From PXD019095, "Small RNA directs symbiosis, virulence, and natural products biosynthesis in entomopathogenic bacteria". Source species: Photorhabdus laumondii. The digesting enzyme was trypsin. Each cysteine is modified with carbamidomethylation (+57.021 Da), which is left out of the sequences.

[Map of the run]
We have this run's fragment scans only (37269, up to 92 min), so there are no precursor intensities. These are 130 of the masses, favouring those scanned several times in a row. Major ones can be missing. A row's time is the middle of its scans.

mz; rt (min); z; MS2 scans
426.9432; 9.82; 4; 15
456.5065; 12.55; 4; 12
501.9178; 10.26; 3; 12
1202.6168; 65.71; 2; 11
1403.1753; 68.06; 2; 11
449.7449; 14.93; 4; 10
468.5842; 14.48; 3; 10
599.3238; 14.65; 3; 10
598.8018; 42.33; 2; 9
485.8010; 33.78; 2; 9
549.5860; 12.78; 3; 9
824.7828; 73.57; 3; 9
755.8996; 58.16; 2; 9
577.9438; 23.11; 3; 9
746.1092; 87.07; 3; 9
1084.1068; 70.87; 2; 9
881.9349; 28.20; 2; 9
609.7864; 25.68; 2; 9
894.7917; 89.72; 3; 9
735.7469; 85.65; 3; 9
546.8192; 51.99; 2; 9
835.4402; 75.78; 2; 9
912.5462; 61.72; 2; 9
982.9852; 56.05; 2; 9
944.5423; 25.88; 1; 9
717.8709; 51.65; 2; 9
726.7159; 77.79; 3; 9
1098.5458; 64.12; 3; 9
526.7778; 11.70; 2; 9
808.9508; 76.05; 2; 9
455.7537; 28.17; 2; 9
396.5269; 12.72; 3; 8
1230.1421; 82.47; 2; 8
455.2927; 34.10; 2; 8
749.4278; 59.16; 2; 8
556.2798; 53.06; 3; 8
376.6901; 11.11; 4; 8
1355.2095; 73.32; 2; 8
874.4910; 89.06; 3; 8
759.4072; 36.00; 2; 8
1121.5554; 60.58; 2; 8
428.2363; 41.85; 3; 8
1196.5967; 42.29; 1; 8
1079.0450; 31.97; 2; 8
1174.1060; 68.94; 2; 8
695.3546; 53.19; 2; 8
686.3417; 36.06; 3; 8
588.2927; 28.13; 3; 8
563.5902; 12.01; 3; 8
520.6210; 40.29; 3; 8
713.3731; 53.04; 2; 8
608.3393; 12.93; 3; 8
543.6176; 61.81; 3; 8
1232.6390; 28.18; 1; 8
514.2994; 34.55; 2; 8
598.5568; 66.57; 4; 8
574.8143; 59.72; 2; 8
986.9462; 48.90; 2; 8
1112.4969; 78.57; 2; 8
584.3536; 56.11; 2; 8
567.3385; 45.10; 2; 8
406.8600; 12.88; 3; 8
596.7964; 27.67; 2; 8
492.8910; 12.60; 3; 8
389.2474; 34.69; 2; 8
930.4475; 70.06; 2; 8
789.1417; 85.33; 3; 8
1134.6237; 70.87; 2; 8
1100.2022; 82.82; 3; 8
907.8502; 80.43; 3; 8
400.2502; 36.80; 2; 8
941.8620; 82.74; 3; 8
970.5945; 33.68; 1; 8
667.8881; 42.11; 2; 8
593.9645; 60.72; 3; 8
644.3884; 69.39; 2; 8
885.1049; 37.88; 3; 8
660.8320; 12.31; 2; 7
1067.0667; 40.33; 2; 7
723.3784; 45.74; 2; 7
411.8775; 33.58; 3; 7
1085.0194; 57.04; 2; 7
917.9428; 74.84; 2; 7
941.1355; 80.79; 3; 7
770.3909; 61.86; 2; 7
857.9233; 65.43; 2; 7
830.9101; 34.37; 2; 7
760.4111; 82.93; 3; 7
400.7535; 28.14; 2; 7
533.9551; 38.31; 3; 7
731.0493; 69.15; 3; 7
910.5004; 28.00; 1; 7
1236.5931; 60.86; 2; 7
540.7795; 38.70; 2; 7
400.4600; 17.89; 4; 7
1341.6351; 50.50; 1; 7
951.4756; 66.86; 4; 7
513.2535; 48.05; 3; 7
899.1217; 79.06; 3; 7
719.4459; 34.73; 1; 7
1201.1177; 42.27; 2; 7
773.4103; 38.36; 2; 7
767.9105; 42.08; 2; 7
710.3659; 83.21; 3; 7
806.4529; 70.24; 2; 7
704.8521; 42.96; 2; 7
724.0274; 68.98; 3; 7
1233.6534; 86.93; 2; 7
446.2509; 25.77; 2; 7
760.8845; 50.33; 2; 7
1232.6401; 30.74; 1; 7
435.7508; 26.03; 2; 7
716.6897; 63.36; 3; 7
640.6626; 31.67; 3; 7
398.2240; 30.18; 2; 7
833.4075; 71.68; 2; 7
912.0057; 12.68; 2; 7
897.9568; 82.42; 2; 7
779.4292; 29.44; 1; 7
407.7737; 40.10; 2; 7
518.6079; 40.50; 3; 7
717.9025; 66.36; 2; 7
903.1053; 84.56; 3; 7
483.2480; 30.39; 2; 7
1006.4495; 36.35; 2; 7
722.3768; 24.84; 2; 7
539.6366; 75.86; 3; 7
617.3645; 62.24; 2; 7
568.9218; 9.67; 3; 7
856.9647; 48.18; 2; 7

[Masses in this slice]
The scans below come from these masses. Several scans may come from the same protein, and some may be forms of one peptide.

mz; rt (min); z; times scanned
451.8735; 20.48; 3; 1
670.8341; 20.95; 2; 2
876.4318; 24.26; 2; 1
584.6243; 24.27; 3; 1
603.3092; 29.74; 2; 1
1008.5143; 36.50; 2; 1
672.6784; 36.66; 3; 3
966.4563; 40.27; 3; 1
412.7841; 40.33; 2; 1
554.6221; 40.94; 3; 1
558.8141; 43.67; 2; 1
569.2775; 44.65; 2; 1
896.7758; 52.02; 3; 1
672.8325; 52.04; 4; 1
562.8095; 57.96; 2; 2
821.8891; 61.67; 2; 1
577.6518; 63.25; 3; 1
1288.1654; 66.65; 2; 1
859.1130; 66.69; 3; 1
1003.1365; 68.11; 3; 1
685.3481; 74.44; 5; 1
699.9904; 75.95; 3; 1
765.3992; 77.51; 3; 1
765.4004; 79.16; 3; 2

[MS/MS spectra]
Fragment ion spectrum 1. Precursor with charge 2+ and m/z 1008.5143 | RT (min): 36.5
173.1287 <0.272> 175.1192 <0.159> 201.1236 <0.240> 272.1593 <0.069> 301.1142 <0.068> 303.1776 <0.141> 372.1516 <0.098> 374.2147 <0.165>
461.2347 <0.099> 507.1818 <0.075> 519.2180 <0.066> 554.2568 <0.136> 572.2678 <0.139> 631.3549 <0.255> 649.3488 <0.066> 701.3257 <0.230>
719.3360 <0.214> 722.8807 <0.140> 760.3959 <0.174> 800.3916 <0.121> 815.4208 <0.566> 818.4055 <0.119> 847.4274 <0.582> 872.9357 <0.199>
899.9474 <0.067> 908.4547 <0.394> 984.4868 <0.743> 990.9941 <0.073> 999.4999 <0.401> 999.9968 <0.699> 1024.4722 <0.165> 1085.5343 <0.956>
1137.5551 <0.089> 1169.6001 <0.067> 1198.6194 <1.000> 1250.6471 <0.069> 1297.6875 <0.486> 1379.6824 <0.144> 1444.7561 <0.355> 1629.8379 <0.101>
Peak assignments: [(175.1192, "y1 +R"), (303.1776, "y3 +GA"), (374.2147, "y4 +A"), (631.3549, "y7 +GSI"), (760.3959, "y8 +E"), (847.4274, "y9 +S"), (984.4868, "y10 +H"), (1085.5343, "y11 +T"), (1198.6194, "y12 +L"), (1297.6875, "y13 +V"), (649.3488, "y13^2"), (1444.7561, "y14 +F"), (722.8807, "y14^2"), (1629.8379, "y16 +GQ"), (815.4208, "y16^2"), (872.9357, "y17^2 +D"), (908.4547, "y18^2 +A"), (201.1236, "b2 +TV"), (272.1593, "b3 +A"), (572.2678, "b6 +DGQ"), (719.3360, "b7 +F"), (818.4055, "b8 +V"), (1169.6001, "b11 +LTH"), (899.9474, "y18-NH3^2"), (554.2568, "b6-H2O"), (701.3257, "b7-H2O"), (800.3916, "b8-H2O"), (173.1287, "a2"), (999.4999, "p-H2O^2"), (999.9968, "p-NH3^2"), (301.1142, "int. DGQ"), (372.1516, "int. ADGQ")]
What it could be:
- TVADGQFVLTHSEGSIAGAR, probability 99%
From: Polyketide cyclase (GPY51_03975, A0A6L9JJG7)

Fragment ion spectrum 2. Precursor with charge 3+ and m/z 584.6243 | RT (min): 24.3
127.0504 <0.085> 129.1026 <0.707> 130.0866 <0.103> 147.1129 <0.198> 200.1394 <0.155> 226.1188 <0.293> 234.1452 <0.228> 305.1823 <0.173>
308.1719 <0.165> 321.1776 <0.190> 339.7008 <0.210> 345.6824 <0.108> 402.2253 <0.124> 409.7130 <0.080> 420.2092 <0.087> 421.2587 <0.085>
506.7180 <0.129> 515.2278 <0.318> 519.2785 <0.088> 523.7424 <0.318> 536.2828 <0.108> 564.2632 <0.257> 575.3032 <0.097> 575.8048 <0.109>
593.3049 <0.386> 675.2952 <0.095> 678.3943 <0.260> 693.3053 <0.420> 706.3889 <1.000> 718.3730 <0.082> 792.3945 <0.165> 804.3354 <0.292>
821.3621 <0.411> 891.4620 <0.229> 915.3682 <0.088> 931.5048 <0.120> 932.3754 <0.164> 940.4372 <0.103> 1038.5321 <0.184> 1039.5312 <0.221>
Peak assignments: [(147.1129, "y1 +K"), (234.1452, "y2 +S"), (321.1776, "y3 +S"), (564.2632, "y5 +NE"), (693.3053, "y6 +E"), (821.3621, "y7 +Q"), (523.7424, "y9^2 +PQ"), (536.2828, "b5"), (593.3049, "b6 +G"), (706.3889, "b7 +L"), (402.2253, "b8^2 +P"), (931.5048, "b9 +Q"), (129.1026, "y1-H2O"), (130.0866, "y1-NH3"), (675.2952, "y6-H2O"), (804.3354, "y7-NH3"), (515.2278, "y9-NH3^2"), (678.3943, "a7"), (226.1188, "int. PQ"), (308.1719, "int. IHG"), (421.2587, "int. IIHG")]
What it could be:
- GDIIHGLPQQENESSK, probability 99%
From: Phosphoribosylamine--glycine ligase (purD, A0A6L9JXX3)
Likely interfering peptide: KFVCIVDASK, 2+, precursor 583.82. Ions: y3 305.1823, y4 420.2092, y5 519.2785, y7 792.3945, y8 891.4620, y9 1038.5321

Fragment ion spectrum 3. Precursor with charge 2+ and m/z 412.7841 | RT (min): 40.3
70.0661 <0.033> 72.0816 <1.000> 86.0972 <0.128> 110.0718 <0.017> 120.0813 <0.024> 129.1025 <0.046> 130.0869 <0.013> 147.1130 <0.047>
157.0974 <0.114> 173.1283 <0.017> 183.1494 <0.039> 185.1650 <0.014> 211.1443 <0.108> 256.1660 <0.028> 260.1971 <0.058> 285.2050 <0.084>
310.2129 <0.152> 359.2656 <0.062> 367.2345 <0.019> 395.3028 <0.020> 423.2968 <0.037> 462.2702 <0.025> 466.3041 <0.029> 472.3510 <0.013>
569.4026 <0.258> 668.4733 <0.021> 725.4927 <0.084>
Peak assignments: [(147.1130, "y1 +K"), (260.1971, "y2 +I"), (359.2656, "y3 +V"), (472.3510, "y4 +I"), (569.4026, "y5 +P"), (285.2050, "y5^2"), (668.4733, "y6 +V"), (725.4927, "y7 +G"), (157.0974, "b2 +VG"), (256.1660, "b3 +V"), (466.3041, "b5 +PI"), (130.0869, "y1-NH3"), (129.1025, "a2"), (183.1494, "int. PI-CO"), (211.1443, "int. PI"), (310.2129, "int. VPI"), (367.2345, "int. GVPI"), (423.2968, "int. PIVI"), (70.0661, "P immonium"), (72.0816, "V immonium"), (86.0972, "L/I immonium")]
What it could be:
- VGVPIVIK, probability 99%
From: Phosphoribosylamine--glycine ligase (purD, A0A6L9JXX3)

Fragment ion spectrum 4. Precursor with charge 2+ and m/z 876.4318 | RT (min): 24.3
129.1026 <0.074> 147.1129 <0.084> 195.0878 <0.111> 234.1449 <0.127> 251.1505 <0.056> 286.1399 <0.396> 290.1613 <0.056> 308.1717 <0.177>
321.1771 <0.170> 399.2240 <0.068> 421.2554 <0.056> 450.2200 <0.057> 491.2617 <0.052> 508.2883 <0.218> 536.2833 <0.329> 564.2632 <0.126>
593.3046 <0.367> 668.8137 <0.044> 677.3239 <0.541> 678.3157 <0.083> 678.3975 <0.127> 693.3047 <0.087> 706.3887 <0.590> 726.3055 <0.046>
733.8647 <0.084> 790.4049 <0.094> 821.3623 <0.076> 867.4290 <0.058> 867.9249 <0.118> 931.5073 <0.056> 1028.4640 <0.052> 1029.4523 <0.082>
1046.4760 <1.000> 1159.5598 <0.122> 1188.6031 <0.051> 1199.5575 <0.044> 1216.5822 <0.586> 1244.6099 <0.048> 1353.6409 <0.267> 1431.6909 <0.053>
The same neutral mass as scan 2, in a different charge state and at about the same time. The peaks in common include scan 2's b7, b9, y1, y2, y3, y5, y6 and y7.
Peak assignments: [(147.1129, "y1 +K"), (234.1449, "y2 +S"), (321.1771, "y3 +S"), (450.2200, "y4 +E"), (564.2632, "y5 +N"), (693.3047, "y6 +E"), (821.3623, "y7 +Q"), (1046.4760, "y9 +PQ"), (1159.5598, "y10 +L"), (1216.5822, "y11 +G"), (1353.6409, "y12 +H"), (677.3239, "y12^2"), (733.8647, "y13^2 +I"), (790.4049, "y14^2 +I"), (286.1399, "b3 +GDI"), (399.2240, "b4 +I"), (536.2833, "b5 +H"), (593.3046, "b6 +G"), (706.3887, "b7 +L"), (931.5073, "b9 +PQ"), (1188.6031, "b11 +QE"), (1431.6909, "b13 +NE"), (129.1026, "y1-H2O"), (1028.4640, "y9-H2O"), (1029.4523, "y9-NH3"), (1199.5575, "y11-NH3"), (668.8137, "y12-NH3^2"), (508.2883, "a5"), (678.3975, "a7"), (867.4290, "p-H2O^2"), (867.9249, "p-NH3^2"), (195.0878, "int. HG"), (251.1505, "int. IH"), (308.1717, "int. IHG"), (421.2554, "int. IIHG"), (726.3055, "int. PQQENE")]
What it could be:
- GDIIHGLPQQENESSK, probability 99%
From: Phosphoribosylamine--glycine ligase (purD, A0A6L9JXX3)

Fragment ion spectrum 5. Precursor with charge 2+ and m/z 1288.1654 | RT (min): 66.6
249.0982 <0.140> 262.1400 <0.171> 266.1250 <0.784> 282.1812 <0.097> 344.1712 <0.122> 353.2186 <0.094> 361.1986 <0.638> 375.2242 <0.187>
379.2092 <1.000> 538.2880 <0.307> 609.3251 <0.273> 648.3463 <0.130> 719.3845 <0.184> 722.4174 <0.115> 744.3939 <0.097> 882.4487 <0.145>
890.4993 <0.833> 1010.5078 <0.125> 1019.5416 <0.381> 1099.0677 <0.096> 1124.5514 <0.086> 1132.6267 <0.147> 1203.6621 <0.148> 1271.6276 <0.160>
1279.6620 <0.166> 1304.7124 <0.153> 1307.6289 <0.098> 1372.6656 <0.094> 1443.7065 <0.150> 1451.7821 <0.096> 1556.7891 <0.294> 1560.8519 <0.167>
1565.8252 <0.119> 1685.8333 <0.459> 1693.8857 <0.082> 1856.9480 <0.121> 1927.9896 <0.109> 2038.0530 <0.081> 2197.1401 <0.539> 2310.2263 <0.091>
Peak assignments: [(262.1400, "y2 +DK"), (375.2242, "y3 +L"), (538.2880, "y4 +Y"), (609.3251, "y5 +A"), (890.4993, "y8 +PAL"), (1019.5416, "y9 +E"), (1132.6267, "y10 +I"), (1203.6621, "y11 +A"), (1304.7124, "y12 +T"), (1451.7821, "y13 +F"), (1565.8252, "y14 +N"), (1693.8857, "y15 +Q"), (1856.9480, "y16 +Y"), (1927.9896, "y17 +A"), (2197.1401, "y20 +PTA"), (1099.0677, "y20^2"), (2310.2263, "y21 +I"), (266.1250, "b2 +HQ"), (379.2092, "b3 +I"), (648.3463, "b6 +PTA"), (719.3845, "b7 +A"), (882.4487, "b8 +Y"), (1010.5078, "b9 +Q"), (1124.5514, "b10 +N"), (1271.6276, "b11 +F"), (1372.6656, "b12 +T"), (1443.7065, "b13 +A"), (1556.7891, "b14 +I"), (1685.8333, "b15 +E"), (2038.0530, "b19"), (249.0982, "b2-NH3"), (361.1986, "b3-H2O"), (1279.6620, "p-NH3^2"), (282.1812, "int. PAL"), (353.2186, "int. PALA")]
What it could be:
- HQIPTAAYQNFTAIEPALAYLDK, probability 99%
From: Phosphoribosylamine--glycine ligase (purD, A0A6L9JXX3)

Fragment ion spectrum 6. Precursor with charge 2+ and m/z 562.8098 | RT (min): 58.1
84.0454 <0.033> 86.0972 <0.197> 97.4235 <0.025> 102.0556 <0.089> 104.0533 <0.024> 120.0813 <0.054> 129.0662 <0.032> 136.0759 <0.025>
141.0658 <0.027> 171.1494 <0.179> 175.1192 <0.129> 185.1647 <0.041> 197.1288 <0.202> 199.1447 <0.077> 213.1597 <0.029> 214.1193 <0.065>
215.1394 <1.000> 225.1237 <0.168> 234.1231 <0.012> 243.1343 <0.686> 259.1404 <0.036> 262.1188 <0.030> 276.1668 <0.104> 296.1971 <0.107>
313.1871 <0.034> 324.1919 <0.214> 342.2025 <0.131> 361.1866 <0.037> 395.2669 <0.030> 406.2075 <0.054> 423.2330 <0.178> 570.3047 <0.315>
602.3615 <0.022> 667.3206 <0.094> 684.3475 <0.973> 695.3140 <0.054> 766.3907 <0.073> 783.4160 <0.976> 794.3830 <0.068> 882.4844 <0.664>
Peak assignments: [(175.1192, "y1 +R"), (276.1668, "y2 +T"), (423.2330, "y3 +F"), (570.3047, "y4 +F"), (684.3475, "y5 +N"), (783.4160, "y6 +V"), (882.4844, "y7 +V"), (243.1343, "b2 +EL"), (342.2025, "b3 +V"), (259.1404, "y2-NH3"), (406.2075, "y3-NH3"), (667.3206, "y5-NH3"), (766.3907, "y6-NH3"), (225.1237, "b2-H2O"), (324.1919, "b3-H2O"), (102.0556, "a1"), (215.1394, "a2"), (171.1494, "int. VV-CO"), (185.1647, "int. LV-CO"), (199.1447, "int. VV"), (213.1597, "int. LV"), (214.1193, "int. VN"), (234.1231, "int. NF-CO"), (262.1188, "int. NF"), (313.1871, "int. VVN"), (361.1866, "int. VNF"), (84.0454, "E-H2O immonium"), (86.0972, "L/I immonium"), (120.0813, "F immonium")]
What it could be:
- ELVVNFFTR, probability 99%
From: Polyketide cyclase (GPY51_03975, A0A6L9JJG7)

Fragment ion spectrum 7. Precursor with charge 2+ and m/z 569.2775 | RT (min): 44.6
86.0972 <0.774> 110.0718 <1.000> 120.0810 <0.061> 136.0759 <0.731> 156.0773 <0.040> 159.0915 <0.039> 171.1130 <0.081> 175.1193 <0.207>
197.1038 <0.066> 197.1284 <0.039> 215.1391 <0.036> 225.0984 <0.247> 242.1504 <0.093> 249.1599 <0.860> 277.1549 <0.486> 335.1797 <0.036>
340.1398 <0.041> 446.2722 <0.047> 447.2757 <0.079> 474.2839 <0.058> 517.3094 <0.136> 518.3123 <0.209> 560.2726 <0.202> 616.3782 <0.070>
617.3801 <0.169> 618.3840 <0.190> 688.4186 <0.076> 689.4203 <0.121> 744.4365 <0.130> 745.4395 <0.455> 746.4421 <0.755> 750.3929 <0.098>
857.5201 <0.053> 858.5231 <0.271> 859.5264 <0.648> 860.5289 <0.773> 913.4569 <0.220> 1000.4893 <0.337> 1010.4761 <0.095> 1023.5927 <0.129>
Peak assignments: [(175.1193, "y1 +R"), (474.2839, "y3 +LW"), (750.3929, "y5 +FE"), (913.4569, "y6 +Y"), (1000.4893, "y7 +S"), (225.0984, "b2 +HS"), (197.1038, "a2"), (560.2726, "p-H2O^2"), (86.0972, "L/I immonium"), (110.0718, "H immonium"), (120.0810, "F immonium"), (136.0759, "Y immonium"), (159.0915, "W immonium")]
What it could be:
- HSYFELWR, probability 99%
From: Polyketide cyclase (GPY51_03975, A0A6L9JJG7)

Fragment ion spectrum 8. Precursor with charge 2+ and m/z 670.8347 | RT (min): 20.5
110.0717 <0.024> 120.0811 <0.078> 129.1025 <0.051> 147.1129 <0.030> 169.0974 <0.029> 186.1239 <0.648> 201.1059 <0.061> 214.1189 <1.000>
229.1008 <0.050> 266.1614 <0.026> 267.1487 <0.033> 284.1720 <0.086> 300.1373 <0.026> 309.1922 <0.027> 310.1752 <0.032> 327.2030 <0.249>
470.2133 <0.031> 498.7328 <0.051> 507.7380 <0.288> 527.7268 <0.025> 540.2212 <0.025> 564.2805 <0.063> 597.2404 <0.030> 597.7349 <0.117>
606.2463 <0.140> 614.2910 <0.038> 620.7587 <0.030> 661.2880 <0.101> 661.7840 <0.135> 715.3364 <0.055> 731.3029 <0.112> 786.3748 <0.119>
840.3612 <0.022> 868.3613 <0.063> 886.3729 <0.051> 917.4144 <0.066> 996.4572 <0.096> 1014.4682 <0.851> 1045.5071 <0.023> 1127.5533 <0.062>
Peak assignments: [(147.1129, "y1 +K"), (284.1720, "y2 +H"), (614.2910, "y5 +SQD"), (715.3364, "y6 +T"), (786.3748, "y7 +A"), (917.4144, "y8 +M"), (1014.4682, "y9 +P"), (507.7380, "y9^2"), (1127.5533, "y10 +I"), (564.2805, "y10^2"), (214.1189, "b2 +NV"), (327.2030, "b3 +I"), (129.1025, "y1-H2O"), (266.1614, "y2-H2O"), (267.1487, "y2-NH3"), (996.4572, "y9-H2O"), (498.7328, "y9-H2O^2"), (309.1922, "b3-H2O"), (310.1752, "b3-NH3"), (186.1239, "a2"), (201.1059, "int. PM-CO"), (229.1008, "int. PM"), (300.1373, "int. PMA"), (110.0717, "H immonium")]
What it could be:
- NVIPMATSQDHK, probability 99%
From: Phosphoribosylamine--glycine ligase (purD, A0A6L9JXX3)

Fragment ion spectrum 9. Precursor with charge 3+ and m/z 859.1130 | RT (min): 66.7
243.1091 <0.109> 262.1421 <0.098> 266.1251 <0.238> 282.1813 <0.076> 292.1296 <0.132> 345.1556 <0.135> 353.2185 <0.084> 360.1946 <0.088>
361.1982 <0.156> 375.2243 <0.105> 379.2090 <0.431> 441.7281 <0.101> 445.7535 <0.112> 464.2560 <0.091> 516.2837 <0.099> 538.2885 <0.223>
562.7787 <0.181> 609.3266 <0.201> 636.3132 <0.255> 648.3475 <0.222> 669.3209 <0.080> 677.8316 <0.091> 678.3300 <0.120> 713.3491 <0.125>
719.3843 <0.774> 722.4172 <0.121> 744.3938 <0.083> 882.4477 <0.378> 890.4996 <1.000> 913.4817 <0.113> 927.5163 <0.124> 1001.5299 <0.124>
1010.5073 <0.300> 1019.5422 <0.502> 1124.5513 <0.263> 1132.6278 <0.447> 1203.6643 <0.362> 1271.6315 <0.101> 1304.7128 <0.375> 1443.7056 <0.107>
The same neutral mass as scan 5, at another charge and at about the same time. Shared peaks include scan 5's y3, y4, y5, y8, y9, y10, y11 and y12.
Peak assignments: [(262.1421, "y2 +DK"), (375.2243, "y3 +L"), (538.2885, "y4 +Y"), (609.3266, "y5 +A"), (890.4996, "y8 +PAL"), (445.7535, "y8^2"), (1019.5422, "y9 +E"), (1132.6278, "y10 +I"), (1203.6643, "y11 +A"), (1304.7128, "y12 +T"), (266.1251, "b2 +HQ"), (379.2090, "b3 +I"), (648.3475, "b6 +PTA"), (719.3843, "b7 +A"), (360.1946, "b7^2"), (882.4477, "b8 +Y"), (441.7281, "b8^2"), (1010.5073, "b9 +Q"), (1124.5513, "b10 +N"), (562.7787, "b10^2"), (636.3132, "b11^2 +F"), (1443.7056, "b13 +TA"), (1001.5299, "y9-H2O"), (361.1982, "b3-H2O"), (677.8316, "b12-H2O^2"), (678.3300, "b12-NH3^2"), (713.3491, "b13-H2O^2"), (243.1091, "int. QN"), (282.1813, "int. PAL"), (292.1296, "int. YQ"), (353.2185, "int. PALA"), (516.2837, "int. PALAY")]
What it could be:
- HQIPTAAYQNFTAIEPALAYLDK, probability 99%
From: Phosphoribosylamine--glycine ligase (purD, A0A6L9JXX3)

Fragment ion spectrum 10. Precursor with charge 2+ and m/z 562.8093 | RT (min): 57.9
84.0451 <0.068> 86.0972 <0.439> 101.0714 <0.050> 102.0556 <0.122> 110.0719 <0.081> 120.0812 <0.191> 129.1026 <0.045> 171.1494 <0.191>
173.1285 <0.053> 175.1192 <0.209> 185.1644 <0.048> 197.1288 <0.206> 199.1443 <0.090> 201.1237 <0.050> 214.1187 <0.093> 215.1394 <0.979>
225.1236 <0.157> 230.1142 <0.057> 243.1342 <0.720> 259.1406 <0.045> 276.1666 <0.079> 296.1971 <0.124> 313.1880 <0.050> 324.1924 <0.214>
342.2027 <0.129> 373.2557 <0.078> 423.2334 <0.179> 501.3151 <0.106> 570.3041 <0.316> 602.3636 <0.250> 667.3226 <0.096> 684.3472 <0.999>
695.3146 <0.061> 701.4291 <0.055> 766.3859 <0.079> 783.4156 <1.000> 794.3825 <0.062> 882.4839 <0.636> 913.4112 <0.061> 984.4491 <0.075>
Same precursor as scan 6 and at about the same time. The peaks in common include that scan's b3, y1, y2, y3, y4, y5, y6 and y7.
Peak assignments: [(175.1192, "y1 +R"), (276.1666, "y2 +T"), (423.2334, "y3 +F"), (570.3041, "y4 +F"), (684.3472, "y5 +N"), (783.4156, "y6 +V"), (882.4839, "y7 +V"), (243.1342, "b2 +EL"), (342.2027, "b3 +V"), (259.1406, "y2-NH3"), (667.3226, "y5-NH3"), (766.3859, "y6-NH3"), (225.1236, "b2-H2O"), (324.1924, "b3-H2O"), (102.0556, "a1"), (215.1394, "a2"), (171.1494, "int. VV-CO"), (199.1443, "int. VV"), (214.1187, "int. VN"), (313.1880, "int. VVN"), (84.0451, "E-H2O immonium"), (86.0972, "L/I immonium"), (120.0812, "F immonium")]
What it could be:
- ELVVNFFTR, probability 99%
From: Polyketide cyclase (GPY51_03975, A0A6L9JJG7)
Likely interfering peptide: SLIHDMSEAVTQVVR, 3+, precursor 562.29. Ions: b2 201.1237, y3 373.2557, y4 501.3151, y5 602.3636, y6 701.4291, b8 913.4112, b9 984.4491

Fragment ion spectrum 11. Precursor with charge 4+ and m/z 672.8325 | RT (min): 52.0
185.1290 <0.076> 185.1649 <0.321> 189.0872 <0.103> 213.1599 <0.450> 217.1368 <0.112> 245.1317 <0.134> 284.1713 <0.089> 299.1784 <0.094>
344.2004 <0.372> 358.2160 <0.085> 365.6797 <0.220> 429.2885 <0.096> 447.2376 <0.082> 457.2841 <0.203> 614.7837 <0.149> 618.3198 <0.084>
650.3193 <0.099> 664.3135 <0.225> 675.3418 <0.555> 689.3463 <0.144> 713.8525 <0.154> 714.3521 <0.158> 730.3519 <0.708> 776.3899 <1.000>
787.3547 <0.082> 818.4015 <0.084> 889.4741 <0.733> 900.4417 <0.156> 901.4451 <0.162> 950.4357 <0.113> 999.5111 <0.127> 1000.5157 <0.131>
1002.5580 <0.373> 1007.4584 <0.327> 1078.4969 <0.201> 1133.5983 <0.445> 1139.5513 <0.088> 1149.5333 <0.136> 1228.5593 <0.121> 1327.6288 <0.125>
Peak assignments: [(284.1713, "y2 +HK"), (447.2376, "y3 +Y"), (730.3519, "y6 +PAD"), (365.6797, "y6^2"), (950.4357, "y8 +GY"), (1007.4584, "y9 +G"), (1078.4969, "y10 +A"), (1149.5333, "y11 +A"), (189.0872, "b2 +TS"), (1228.5593, "b11"), (614.7837, "b11^2"), (1327.6288, "b12 +V"), (664.3135, "b12^2"), (713.8525, "b13^2 +V"), (714.3521, "b13^2 M+1")]
What it could be:
- TSDWDERPALGVVLAAGGYPADYHK, probability 90%
From: Phosphoribosylamine--glycine ligase (purD, A0A6L9JXX3)
Likely interfering peptide: LVMLLTGTDNIR, 2+, precursor 673.38. Ions: b2 213.1599, b3 344.2004, b4 457.2841, y5 618.3198, y6 675.3418, y7 776.3899, y8 889.4741, y9 1002.5580, y10 1133.5983

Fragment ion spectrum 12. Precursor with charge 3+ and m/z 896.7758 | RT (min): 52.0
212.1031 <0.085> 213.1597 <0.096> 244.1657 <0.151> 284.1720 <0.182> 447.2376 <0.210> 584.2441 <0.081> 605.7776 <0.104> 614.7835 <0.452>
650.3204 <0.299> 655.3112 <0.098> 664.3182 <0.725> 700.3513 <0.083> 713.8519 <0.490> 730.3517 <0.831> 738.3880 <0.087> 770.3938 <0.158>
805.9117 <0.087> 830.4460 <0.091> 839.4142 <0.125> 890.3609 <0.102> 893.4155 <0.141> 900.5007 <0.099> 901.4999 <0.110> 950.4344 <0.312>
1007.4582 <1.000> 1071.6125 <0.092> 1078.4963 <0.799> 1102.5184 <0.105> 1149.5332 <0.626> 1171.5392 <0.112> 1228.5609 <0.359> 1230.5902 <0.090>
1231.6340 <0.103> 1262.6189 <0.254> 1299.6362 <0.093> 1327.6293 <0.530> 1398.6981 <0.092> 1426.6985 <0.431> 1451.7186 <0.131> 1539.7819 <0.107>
The same neutral mass as scan 11, at another charge and at about the same time. Shared peaks include scan 11's b13^2, y2, y3, y6, y8, y9, y10 and y11.
Peak assignments: [(284.1720, "y2 +HK"), (447.2376, "y3 +Y"), (730.3517, "y6 +PAD"), (893.4155, "y7 +Y"), (950.4344, "y8 +G"), (1007.4582, "y9 +G"), (1078.4963, "y10 +A"), (1149.5332, "y11 +A"), (1262.6189, "y12 +L"), (890.3609, "b7"), (1171.5392, "b10 +PAL"), (1228.5609, "b11 +G"), (614.7835, "b11^2"), (1327.6293, "b12 +V"), (664.3182, "b12^2"), (1426.6985, "b13 +V"), (713.8519, "b13^2"), (1539.7819, "b14 +L"), (770.3938, "b14^2"), (805.9117, "b15^2 +A"), (605.7776, "b11-H2O^2"), (655.3112, "b12-H2O^2"), (1299.6362, "a12"), (1398.6981, "a13"), (213.1597, "int. VL"), (584.2441, "int. PADYH")]
What it could be:
- TSDWDERPALGVVLAAGGYPADYHK, probability 99%
From: Phosphoribosylamine--glycine ligase (purD, A0A6L9JXX3)

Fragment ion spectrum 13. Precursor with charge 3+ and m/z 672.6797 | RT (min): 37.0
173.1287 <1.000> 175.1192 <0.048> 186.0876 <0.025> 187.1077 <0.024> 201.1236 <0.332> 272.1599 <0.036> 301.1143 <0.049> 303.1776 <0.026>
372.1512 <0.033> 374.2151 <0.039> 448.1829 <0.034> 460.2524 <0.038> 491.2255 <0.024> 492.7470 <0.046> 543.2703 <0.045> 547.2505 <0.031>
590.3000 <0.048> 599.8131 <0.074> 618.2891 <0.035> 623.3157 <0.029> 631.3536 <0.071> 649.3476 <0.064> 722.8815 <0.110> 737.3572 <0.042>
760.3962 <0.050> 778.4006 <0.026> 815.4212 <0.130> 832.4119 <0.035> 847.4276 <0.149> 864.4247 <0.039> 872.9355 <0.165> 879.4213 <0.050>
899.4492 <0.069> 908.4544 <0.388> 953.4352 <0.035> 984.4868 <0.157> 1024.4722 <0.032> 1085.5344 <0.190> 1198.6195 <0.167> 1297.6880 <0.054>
Same neutral mass as scan 1, at another charge. The peaks in common include scan 1's y11, y12, y13, y13^2, y14^2, y16^2, y17^2 and y18^2.
Peak assignments: [(175.1192, "y1 +R"), (303.1776, "y3 +GA"), (374.2151, "y4 +A"), (631.3536, "y7 +GSI"), (760.3962, "y8 +E"), (847.4276, "y9 +S"), (984.4868, "y10 +H"), (492.7470, "y10^2"), (1085.5344, "y11 +T"), (543.2703, "y11^2"), (1198.6195, "y12 +L"), (599.8131, "y12^2"), (1297.6880, "y13 +V"), (649.3476, "y13^2"), (722.8815, "y14^2 +F"), (815.4212, "y16^2 +GQ"), (872.9355, "y17^2 +D"), (908.4544, "y18^2 +A"), (201.1236, "b2 +TV"), (272.1599, "b3 +A"), (778.4006, "y15-NH3^2"), (864.4247, "y17-NH3^2"), (899.4492, "y18-H2O^2"), (173.1287, "a2"), (186.0876, "int. GQ"), (301.1143, "int. DGQ"), (372.1512, "int. ADGQ"), (448.1829, "int. DGQF")]
What it could be:
- TVADGQFVLTHSEGSIAGAR, probability 99%
From: Polyketide cyclase (GPY51_03975, A0A6L9JJG7)

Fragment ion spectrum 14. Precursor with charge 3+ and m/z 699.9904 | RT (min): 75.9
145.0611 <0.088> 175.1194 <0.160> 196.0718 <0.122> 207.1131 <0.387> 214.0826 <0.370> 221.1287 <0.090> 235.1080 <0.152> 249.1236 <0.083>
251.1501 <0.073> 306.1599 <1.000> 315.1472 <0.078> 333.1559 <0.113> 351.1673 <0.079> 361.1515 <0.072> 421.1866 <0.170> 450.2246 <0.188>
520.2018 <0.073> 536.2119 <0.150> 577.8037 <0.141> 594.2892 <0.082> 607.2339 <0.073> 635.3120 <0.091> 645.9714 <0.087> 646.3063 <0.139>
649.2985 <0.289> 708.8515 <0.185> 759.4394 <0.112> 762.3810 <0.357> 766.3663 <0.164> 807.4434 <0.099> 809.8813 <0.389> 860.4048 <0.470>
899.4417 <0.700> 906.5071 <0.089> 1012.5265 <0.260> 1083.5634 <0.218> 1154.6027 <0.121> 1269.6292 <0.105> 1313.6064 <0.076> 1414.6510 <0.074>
Peak assignments: [(175.1194, "y1 +R"), (306.1599, "y2 +M"), (421.1866, "y3 +D"), (536.2119, "y4 +D"), (649.2985, "y5 +I"), (762.3810, "y6 +L"), (899.4417, "y7 +H"), (450.2246, "y7^2"), (1012.5265, "y8 +I"), (1083.5634, "y9 +A"), (1154.6027, "y10 +A"), (577.8037, "y10^2"), (1269.6292, "y11 +D"), (635.3120, "y11^2"), (708.8515, "y12^2 +F"), (766.3663, "y13^2 +D"), (809.8813, "y14^2 +S"), (860.4048, "y15^2 +T"), (145.0611, "b2 +GS"), (214.0826, "b3-H2O"), (361.1515, "b4-H2O"), (207.1131, "int. SF-CO"), (221.1287, "int. FT-CO"), (235.1080, "int. SF"), (249.1236, "int. FT"), (251.1501, "int. IH")]
What it could be:
- GSSFTSDFDAAIHLIDDMR, probability 99%
From: Enterotoxin (GPY51_08870, A0A6L9JMG7)

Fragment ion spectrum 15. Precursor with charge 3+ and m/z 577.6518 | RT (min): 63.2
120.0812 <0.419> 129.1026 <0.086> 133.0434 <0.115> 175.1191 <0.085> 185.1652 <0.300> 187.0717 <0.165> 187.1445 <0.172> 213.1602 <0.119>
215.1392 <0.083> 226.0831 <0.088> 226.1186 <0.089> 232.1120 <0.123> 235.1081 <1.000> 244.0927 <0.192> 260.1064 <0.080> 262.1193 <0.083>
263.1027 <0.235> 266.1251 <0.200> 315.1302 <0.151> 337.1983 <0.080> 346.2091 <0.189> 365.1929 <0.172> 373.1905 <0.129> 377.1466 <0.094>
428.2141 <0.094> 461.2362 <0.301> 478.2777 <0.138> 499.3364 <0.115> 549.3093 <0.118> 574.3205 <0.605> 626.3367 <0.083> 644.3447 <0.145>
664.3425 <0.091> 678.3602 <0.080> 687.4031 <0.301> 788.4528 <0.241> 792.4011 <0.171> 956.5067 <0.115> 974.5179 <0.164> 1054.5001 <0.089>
Peak assignments: [(346.2091, "y3 +AQK"), (461.2362, "y4 +D"), (574.3205, "y5 +I"), (687.4031, "y6 +I"), (788.4528, "y7 +T"), (974.5179, "y9 +GE"), (213.1602, "b2 +VL"), (373.1905, "b3 +C"), (644.3447, "b6 +VTA"), (129.1026, "y1-H2O"), (956.5067, "y9-H2O"), (626.3367, "b6-H2O"), (185.1652, "a2"), (315.1302, "int. DAQ"), (428.2141, "int. IDAQ"), (133.0434, "C(cam) immonium")]
What it could be:
- VLCVTALGETIIDAQK, probability 99%
From: Phosphoribosylamine--glycine ligase (purD, A0A6L9JXX3)

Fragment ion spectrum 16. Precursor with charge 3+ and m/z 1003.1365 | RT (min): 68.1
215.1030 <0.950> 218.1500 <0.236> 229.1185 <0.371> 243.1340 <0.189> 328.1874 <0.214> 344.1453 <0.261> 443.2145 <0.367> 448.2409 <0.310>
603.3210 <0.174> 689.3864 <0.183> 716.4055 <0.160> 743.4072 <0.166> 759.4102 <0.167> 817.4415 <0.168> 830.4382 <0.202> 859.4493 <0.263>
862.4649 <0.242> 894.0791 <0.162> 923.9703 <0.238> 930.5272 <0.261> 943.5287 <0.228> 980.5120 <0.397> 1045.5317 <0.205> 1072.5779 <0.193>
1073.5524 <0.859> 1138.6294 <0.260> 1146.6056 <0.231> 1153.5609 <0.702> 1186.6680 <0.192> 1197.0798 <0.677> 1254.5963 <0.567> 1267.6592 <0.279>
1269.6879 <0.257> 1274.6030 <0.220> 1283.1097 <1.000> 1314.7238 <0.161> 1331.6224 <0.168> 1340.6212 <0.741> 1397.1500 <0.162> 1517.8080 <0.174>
Peak assignments: none made
What it could be: no reliable match

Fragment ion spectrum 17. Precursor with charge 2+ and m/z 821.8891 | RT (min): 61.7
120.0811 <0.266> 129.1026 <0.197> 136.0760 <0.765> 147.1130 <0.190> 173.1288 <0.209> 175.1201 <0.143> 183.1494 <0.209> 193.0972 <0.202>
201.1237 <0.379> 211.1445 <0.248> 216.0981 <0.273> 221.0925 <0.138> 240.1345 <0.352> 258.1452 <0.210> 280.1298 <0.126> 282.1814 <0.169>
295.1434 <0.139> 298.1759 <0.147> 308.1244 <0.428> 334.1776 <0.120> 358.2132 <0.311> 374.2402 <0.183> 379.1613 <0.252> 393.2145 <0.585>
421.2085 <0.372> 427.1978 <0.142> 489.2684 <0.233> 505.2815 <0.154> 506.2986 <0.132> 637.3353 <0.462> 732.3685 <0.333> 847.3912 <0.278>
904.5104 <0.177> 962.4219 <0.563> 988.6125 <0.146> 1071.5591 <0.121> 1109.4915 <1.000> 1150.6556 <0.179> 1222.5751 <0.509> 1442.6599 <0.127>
Peak assignments: [(147.1130, "y1 +K"), (374.2402, "y3 +NL"), (489.2684, "y4 +D"), (732.3685, "y6 +GW"), (847.3912, "y7 +D"), (962.4219, "y8 +D"), (1109.4915, "y9 +F"), (1222.5751, "y10 +L"), (1442.6599, "y12 +GY"), (201.1237, "b2 +LS"), (258.1452, "b3 +G"), (421.2085, "b4 +Y"), (129.1026, "y1-H2O"), (240.1345, "b3-H2O"), (173.1288, "a2"), (393.2145, "a4"), (193.0972, "int. GY-CO"), (221.0925, "int. GY"), (308.1244, "int. SGY"), (334.1776, "int. GYL"), (120.0811, "F immonium"), (136.0760, "Y immonium")]
What it could be:
- LSGYLFDDGWDNLK, probability 99%
From: Enterotoxin (GPY51_08870, A0A6L9JMG7)

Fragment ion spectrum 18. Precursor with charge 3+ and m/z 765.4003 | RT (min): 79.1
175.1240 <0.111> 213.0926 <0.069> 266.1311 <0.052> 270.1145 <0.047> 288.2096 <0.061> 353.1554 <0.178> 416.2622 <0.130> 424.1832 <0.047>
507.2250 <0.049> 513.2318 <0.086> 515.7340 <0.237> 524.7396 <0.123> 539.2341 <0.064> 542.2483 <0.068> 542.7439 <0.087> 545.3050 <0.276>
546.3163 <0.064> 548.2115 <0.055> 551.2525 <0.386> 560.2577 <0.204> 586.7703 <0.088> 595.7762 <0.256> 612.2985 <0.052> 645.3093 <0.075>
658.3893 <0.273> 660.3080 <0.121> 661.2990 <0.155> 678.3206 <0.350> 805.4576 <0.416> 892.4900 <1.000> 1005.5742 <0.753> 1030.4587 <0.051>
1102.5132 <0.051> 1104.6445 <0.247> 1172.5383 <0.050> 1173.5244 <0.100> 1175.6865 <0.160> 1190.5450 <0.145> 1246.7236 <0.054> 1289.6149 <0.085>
Peak assignments: [(416.2622, "y3 +QLR"), (545.3050, "y4 +E"), (658.3893, "y5 +L"), (805.4576, "y6 +F"), (892.4900, "y7 +S"), (1005.5742, "y8 +I"), (1104.6445, "y9 +V"), (1175.6865, "y10 +A"), (1246.7236, "y11 +A"), (353.1554, "b3 +QHS"), (678.3206, "b6 +PDI"), (524.7396, "b10^2"), (560.2577, "b11^2 +A"), (1190.5450, "b12 +A"), (595.7762, "b12^2"), (1289.6149, "b13 +V"), (645.3093, "b13^2"), (548.2115, "b5-NH3"), (660.3080, "b6-H2O"), (661.2990, "b6-NH3"), (1030.4587, "b10-H2O"), (515.7340, "b10-H2O^2"), (551.2525, "b11-H2O^2"), (1172.5383, "b12-H2O"), (1173.5244, "b12-NH3"), (586.7703, "b12-H2O^2"), (513.2318, "int. PDGTAA"), (546.3163, "y4 M+1")]
What it could be:
- QHSPDIPDGTAAVISFLEQLR, probability 99%
From: Polyketide cyclase (GPY51_03975, A0A6L9JJG7)

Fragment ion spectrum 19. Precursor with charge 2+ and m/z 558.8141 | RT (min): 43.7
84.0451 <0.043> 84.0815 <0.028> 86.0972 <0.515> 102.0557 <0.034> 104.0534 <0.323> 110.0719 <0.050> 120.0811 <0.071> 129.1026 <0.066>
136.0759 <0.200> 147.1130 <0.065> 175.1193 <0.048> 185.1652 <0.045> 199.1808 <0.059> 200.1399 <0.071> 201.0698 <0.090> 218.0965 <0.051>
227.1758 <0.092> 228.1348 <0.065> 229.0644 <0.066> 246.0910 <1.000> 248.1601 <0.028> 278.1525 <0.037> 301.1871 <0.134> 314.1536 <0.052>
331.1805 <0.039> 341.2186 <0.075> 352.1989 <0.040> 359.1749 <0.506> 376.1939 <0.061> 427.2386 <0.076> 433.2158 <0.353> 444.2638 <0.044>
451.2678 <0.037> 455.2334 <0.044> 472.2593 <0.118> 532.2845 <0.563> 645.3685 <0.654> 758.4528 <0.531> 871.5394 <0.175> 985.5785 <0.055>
Peak assignments: [(175.1193, "y1 +R"), (376.1939, "y4 +SGG"), (433.2158, "y5 +G"), (532.2845, "y6 +V"), (645.3685, "y7 +I"), (758.4528, "y8 +L"), (871.5394, "y9 +I"), (985.5785, "y10 +N"), (246.0910, "b2 +MN"), (359.1749, "b3 +I"), (472.2593, "b4 +L"), (229.0644, "b2-NH3"), (455.2334, "b4-NH3"), (218.0965, "a2"), (331.1805, "a3"), (444.2638, "a4"), (199.1808, "int. IL-CO"), (200.1399, "int. NI-CO"), (227.1758, "int. IL"), (228.1348, "int. NI"), (341.2186, "int. NIL"), (86.0972, "L/I immonium"), (104.0534, "M immonium")]
What it could be:
- MNILIVGSGGR, probability 99%
From: Phosphoribosylamine--glycine ligase (purD, A0A6L9JXX3)

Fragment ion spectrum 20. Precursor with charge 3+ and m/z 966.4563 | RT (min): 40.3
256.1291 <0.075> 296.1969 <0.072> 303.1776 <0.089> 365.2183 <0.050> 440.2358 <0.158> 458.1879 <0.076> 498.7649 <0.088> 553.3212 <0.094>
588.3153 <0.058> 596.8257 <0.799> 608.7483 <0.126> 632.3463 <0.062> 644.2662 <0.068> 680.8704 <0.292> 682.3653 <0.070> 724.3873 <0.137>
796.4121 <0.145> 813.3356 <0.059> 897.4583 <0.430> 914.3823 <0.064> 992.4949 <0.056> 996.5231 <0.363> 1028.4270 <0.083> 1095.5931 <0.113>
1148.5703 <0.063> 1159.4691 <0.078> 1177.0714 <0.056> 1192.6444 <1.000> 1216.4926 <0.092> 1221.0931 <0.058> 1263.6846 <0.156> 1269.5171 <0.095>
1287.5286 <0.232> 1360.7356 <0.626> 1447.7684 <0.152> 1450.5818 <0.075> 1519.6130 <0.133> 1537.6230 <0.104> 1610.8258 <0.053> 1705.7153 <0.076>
Peak assignments: [(303.1776, "y2 +QR"), (440.2358, "y3 +H"), (553.3212, "y4 +I"), (682.3653, "y5 +E"), (796.4121, "y6 +N"), (897.4583, "y7 +T"), (996.5231, "y8 +V"), (498.7649, "y8^2"), (1095.5931, "y9 +V"), (1192.6444, "y10 +P"), (596.8257, "y10^2"), (1263.6846, "y11 +A"), (632.3463, "y11^2"), (1360.7356, "y12 +P"), (680.8704, "y12^2"), (1447.7684, "y13 +S"), (724.3873, "y13^2"), (1610.8258, "y14 +Y"), (992.4949, "y19^2"), (1148.5703, "y22^2 +PNT"), (1177.0714, "y23^2 +G"), (458.1879, "b5"), (813.3356, "b9"), (914.3823, "b10 +T"), (1028.4270, "b12 +GG"), (1159.4691, "b13 +M"), (1216.4926, "b14 +G"), (1287.5286, "b15 +A"), (1450.5818, "b16 +Y"), (1537.6230, "b17 +S"), (1705.7153, "b19 +PA"), (588.3153, "y10-NH3^2"), (1269.5171, "b15-H2O"), (1519.6130, "b17-H2O"), (256.1291, "int. SPA"), (296.1969, "int. PVV"), (365.2183, "int. PAPV")]
What it could be:
- IGDGDSGPNTGGMGAYSPAPVVTNEIHQR, probability 99%
From: Phosphoribosylamine--glycine ligase (purD, A0A6L9JXX3)

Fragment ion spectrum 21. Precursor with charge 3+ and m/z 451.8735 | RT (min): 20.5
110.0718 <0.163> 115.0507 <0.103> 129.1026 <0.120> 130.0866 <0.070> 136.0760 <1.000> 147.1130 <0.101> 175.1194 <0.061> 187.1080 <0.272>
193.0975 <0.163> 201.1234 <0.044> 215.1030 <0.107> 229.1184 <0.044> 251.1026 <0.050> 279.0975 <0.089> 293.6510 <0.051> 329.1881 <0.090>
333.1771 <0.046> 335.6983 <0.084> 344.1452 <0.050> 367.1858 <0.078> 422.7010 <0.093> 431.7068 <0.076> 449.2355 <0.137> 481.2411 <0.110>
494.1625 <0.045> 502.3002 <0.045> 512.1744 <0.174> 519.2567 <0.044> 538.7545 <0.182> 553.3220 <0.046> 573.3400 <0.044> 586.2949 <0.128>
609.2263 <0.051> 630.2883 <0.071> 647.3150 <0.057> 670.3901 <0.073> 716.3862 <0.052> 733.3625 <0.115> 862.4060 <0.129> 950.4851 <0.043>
Peak assignments: [(147.1130, "y1 +K"), (449.2355, "y5"), (586.2949, "y6 +H"), (293.6510, "y6^2"), (733.3625, "y7 +F"), (367.1858, "y7^2"), (862.4060, "y8 +E"), (431.7068, "y8^2"), (481.2411, "y9^2 +V"), (538.7545, "y10^2 +D"), (115.0507, "b2 +GG"), (129.1026, "y1-H2O"), (130.0866, "y1-NH3"), (422.7010, "y8-H2O^2"), (187.1080, "int. DV-CO"), (201.1234, "int. VE-CO"), (215.1030, "int. DV"), (229.1184, "int. VE"), (251.1026, "int. YD-CO"), (279.0975, "int. YD"), (344.1452, "int. DVE"), (110.0718, "H immonium"), (136.0760, "Y immonium")]
What it could be:
- GGYDVEFHGTGSK, probability 99%
From: Enterotoxin (GPY51_08870, A0A6L9JMG7)

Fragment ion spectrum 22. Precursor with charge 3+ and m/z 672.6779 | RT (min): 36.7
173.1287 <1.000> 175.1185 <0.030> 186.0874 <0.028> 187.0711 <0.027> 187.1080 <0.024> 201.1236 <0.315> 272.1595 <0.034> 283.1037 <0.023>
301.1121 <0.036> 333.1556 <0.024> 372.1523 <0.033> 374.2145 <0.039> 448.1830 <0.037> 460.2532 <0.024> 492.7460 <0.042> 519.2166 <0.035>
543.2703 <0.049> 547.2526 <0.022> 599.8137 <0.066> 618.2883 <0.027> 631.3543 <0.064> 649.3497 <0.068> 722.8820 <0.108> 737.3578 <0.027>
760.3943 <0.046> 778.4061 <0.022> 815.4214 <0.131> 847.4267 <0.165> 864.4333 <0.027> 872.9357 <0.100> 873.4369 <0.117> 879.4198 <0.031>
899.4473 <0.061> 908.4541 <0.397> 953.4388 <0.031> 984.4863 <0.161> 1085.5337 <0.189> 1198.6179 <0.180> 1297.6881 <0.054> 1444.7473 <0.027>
Same neutral mass as scan 1, at another charge and at about the same time. Recurring here: scan 1's y12, y13, y13^2, y14, y14^2, y16^2, y17^2 and y18^2.
Peak assignments: [(175.1185, "y1 +R"), (374.2145, "y4 +AGA"), (631.3543, "y7 +GSI"), (760.3943, "y8 +E"), (847.4267, "y9 +S"), (984.4863, "y10 +H"), (492.7460, "y10^2"), (1085.5337, "y11 +T"), (543.2703, "y11^2"), (1198.6179, "y12 +L"), (599.8137, "y12^2"), (1297.6881, "y13 +V"), (649.3497, "y13^2"), (1444.7473, "y14 +F"), (722.8820, "y14^2"), (815.4214, "y16^2 +GQ"), (872.9357, "y17^2 +D"), (908.4541, "y18^2 +A"), (201.1236, "b2 +TV"), (272.1595, "b3 +A"), (899.4473, "y18-H2O^2"), (173.1287, "a2"), (186.0874, "int. GQ"), (187.0711, "int. AD"), (301.1121, "int. DGQ"), (333.1556, "int. GQF"), (372.1523, "int. ADGQ"), (448.1830, "int. DGQF"), (873.4369, "y17^2 M+1")]
What it could be:
- TVADGQFVLTHSEGSIAGAR, probability 99%
From: Polyketide cyclase (GPY51_03975, A0A6L9JJG7)

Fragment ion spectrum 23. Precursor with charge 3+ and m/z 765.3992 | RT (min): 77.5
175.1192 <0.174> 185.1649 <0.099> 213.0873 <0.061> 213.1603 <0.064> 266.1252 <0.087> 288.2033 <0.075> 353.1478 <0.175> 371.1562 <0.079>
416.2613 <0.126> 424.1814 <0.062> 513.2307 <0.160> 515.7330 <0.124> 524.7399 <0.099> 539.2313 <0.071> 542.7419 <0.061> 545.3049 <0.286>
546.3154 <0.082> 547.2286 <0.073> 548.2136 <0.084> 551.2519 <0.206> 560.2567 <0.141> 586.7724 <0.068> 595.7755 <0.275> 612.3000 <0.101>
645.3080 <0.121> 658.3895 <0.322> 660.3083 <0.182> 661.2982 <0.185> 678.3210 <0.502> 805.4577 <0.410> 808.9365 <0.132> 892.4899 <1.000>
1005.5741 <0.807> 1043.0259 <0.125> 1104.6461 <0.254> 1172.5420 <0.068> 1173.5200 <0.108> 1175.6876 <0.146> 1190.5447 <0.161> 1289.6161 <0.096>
The same precursor as scan 18, but 2 min earlier. The peaks in common include scan 18's y3, y4, y5, y6, y7, y8, y9 and y10.
Peak assignments: [(175.1192, "y1 +R"), (288.2033, "y2 +L"), (416.2613, "y3 +Q"), (545.3049, "y4 +E"), (658.3895, "y5 +L"), (805.4577, "y6 +F"), (892.4899, "y7 +S"), (1005.5741, "y8 +I"), (1104.6461, "y9 +V"), (1175.6876, "y10 +A"), (808.9365, "y15^2"), (266.1252, "b2 +QH"), (678.3210, "b6"), (524.7399, "b10^2"), (560.2567, "b11^2 +A"), (1190.5447, "b12 +A"), (595.7755, "b12^2"), (1289.6161, "b13 +V"), (645.3080, "b13^2"), (547.2286, "b5-H2O"), (548.2136, "b5-NH3"), (660.3083, "b6-H2O"), (661.2982, "b6-NH3"), (515.7330, "b10-H2O^2"), (551.2519, "b11-H2O^2"), (1172.5420, "b12-H2O"), (1173.5200, "b12-NH3"), (586.7724, "b12-H2O^2"), (185.1649, "int. VI-CO"), (213.0873, "int. PD"), (213.1603, "int. VI"), (371.1562, "int. PDGT"), (513.2307, "int. PDGTAA"), (546.3154, "y4 M+1")]
What it could be:
- QHSPDIPDGTAAVISFLEQLR, probability 99%
From: Polyketide cyclase (GPY51_03975, A0A6L9JJG7)

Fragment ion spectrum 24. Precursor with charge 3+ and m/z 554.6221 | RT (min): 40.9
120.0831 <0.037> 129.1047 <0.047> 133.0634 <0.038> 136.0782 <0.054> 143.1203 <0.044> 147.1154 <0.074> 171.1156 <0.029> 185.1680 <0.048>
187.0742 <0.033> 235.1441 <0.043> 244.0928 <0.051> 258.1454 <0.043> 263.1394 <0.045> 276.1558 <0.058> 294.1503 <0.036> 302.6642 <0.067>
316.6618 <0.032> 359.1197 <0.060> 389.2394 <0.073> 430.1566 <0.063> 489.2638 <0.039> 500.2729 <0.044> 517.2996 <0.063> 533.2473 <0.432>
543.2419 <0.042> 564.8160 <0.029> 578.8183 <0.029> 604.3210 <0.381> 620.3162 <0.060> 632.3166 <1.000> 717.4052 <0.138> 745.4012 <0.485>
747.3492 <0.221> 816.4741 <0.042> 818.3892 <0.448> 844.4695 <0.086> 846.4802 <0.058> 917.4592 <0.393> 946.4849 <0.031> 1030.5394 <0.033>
Peak assignments: none made
What it could be: no peptide assigned

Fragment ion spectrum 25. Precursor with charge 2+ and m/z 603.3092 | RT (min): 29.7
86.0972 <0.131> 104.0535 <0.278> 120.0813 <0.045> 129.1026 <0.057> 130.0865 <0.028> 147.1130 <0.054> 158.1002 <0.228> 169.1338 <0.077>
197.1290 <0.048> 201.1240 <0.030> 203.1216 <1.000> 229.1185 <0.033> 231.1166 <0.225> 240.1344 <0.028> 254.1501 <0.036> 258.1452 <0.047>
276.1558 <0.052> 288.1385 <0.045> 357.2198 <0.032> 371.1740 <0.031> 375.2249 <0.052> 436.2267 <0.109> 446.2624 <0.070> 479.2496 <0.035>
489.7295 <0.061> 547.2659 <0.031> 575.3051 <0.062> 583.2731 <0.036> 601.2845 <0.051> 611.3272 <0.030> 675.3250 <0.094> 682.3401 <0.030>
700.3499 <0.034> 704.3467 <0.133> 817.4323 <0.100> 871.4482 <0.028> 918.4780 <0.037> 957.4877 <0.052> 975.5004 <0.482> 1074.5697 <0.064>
Peak assignments: [(147.1130, "y1 +K"), (276.1558, "y2 +E"), (229.1185, "b2 +DI"), (601.2845, "b5 +TDR"), (129.1026, "y1-H2O"), (130.0865, "y1-NH3"), (258.1452, "y2-H2O"), (583.2731, "b5-H2O"), (201.1240, "a2"), (86.0972, "L/I immonium")]
What it could be:
- DITDRLNTEK via the M+1 peak, probability 75%

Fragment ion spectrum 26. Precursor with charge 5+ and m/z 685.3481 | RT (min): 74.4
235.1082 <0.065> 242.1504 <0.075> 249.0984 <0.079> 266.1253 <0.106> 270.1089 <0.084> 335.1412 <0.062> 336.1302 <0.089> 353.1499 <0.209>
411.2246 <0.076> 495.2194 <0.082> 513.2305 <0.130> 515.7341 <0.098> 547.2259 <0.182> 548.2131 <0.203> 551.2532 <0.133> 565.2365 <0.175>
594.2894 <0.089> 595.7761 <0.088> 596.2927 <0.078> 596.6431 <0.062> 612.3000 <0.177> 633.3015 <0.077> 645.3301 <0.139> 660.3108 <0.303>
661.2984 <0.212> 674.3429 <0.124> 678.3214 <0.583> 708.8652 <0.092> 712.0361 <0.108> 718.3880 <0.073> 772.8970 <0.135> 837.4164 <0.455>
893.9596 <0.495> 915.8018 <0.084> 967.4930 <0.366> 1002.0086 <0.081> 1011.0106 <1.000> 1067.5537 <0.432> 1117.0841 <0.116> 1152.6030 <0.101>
Compared with scan 23, this peptide measures about 1128.53 Da heavier. The peaks in common include that scan's b2, b6 and b12^2.
Peak assignments: [(411.2246, "y3 +YTK"), (718.3880, "y6 +GLH"), (708.8652, "y12^2"), (772.8970, "y13^2 +Q"), (837.4164, "y14^2 +E"), (893.9596, "y15^2 +L"), (967.4930, "y16^2 +F"), (1011.0106, "y17^2 +S"), (674.3429, "y17^3"), (1067.5537, "y18^2 +I"), (712.0361, "y18^3"), (1117.0841, "y19^2 +V"), (1152.6030, "y20^2 +A"), (915.8018, "y25^3"), (266.1253, "b2 +QH"), (565.2365, "b5 +SPD"), (678.3214, "b6 +I"), (595.7761, "b12^2"), (1002.0086, "y17-H2O^2"), (249.0984, "b2-NH3"), (336.1302, "b3-NH3"), (547.2259, "b5-H2O"), (548.2131, "b5-NH3"), (660.3108, "b6-H2O"), (661.2984, "b6-NH3"), (515.7341, "b10-H2O^2"), (551.2532, "b11-H2O^2"), (235.1082, "int. SF"), (242.1504, "int. QL"), (270.1089, "int. PDG"), (513.2305, "int. PDGTAA")]
What it could be:
- QHSPDIPDGTAAVISFLEQLRDEGQGLHYTK, probability 99%
From: Polyketide cyclase (GPY51_03975, A0A6L9JJG7)

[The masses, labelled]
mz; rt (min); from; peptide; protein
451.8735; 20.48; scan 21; GGYDVEFHGTGSK; Enterotoxin (A0A6L9JMG7)
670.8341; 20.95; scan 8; NVIPMATSQDHK; purD
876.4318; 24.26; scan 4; GDIIHGLPQQENESSK; purD
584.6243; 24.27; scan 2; GDIIHGLPQQENESSK; purD
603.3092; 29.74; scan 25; DITDRLNTEK via the M+1 peak (uncertain); -
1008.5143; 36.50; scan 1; TVADGQFVLTHSEGSIAGAR; Polyketide cyclase (A0A6L9JJG7)
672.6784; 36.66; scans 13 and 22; TVADGQFVLTHSEGSIAGAR; Polyketide cyclase (A0A6L9JJG7)
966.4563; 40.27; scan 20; IGDGDSGPNTGGMGAYSPAPVVTNEIHQR; purD
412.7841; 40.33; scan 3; VGVPIVIK; purD
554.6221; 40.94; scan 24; no label; -
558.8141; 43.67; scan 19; MNILIVGSGGR; purD
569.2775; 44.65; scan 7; HSYFELWR; Polyketide cyclase (A0A6L9JJG7)
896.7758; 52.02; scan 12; TSDWDERPALGVVLAAGGYPADYHK; purD
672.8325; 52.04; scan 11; TSDWDERPALGVVLAAGGYPADYHK; purD
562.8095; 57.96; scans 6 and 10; ELVVNFFTR; Polyketide cyclase (A0A6L9JJG7)
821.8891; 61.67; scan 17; LSGYLFDDGWDNLK; Enterotoxin (A0A6L9JMG7)
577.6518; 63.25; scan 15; VLCVTALGETIIDAQK; purD
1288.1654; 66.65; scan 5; HQIPTAAYQNFTAIEPALAYLDK; purD
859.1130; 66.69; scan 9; HQIPTAAYQNFTAIEPALAYLDK; purD
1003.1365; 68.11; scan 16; no label; -
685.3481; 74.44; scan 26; QHSPDIPDGTAAVISFLEQLRDEGQGLHYTK; Polyketide cyclase (A0A6L9JJG7)
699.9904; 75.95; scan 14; GSSFTSDFDAAIHLIDDMR; Enterotoxin (A0A6L9JMG7)
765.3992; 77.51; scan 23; QHSPDIPDGTAAVISFLEQLR; Polyketide cyclase (A0A6L9JJG7)
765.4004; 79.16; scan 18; QHSPDIPDGTAAVISFLEQLR; Polyketide cyclase (A0A6L9JJG7)

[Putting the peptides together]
- Scans 1, 6, 7, 10, 13, 18, 22, 23 and 26: 5 peptides of Polyketide cyclase (GPY51_03975, A0A6L9JJG7). These scans cover residues 138-146, 167-197 and 201-228 of its 257 residues.
- Scans 2, 3, 4, 5, 8, 9, 11, 12, 15, 19 and 20: 8 peptides of Phosphoribosylamine--glycine ligase (purD, A0A6L9JXX3). These scans cover residues 1-11, 115-145, 205-216, 218-246, 323-363 and 383-398 of its 427 residues.
- Scans 14, 17 and 21: 3 peptides of Enterotoxin (GPY51_08870, A0A6L9JMG7). These scans cover residues 273-286, 387-405 and 435-447 of its 639 residues.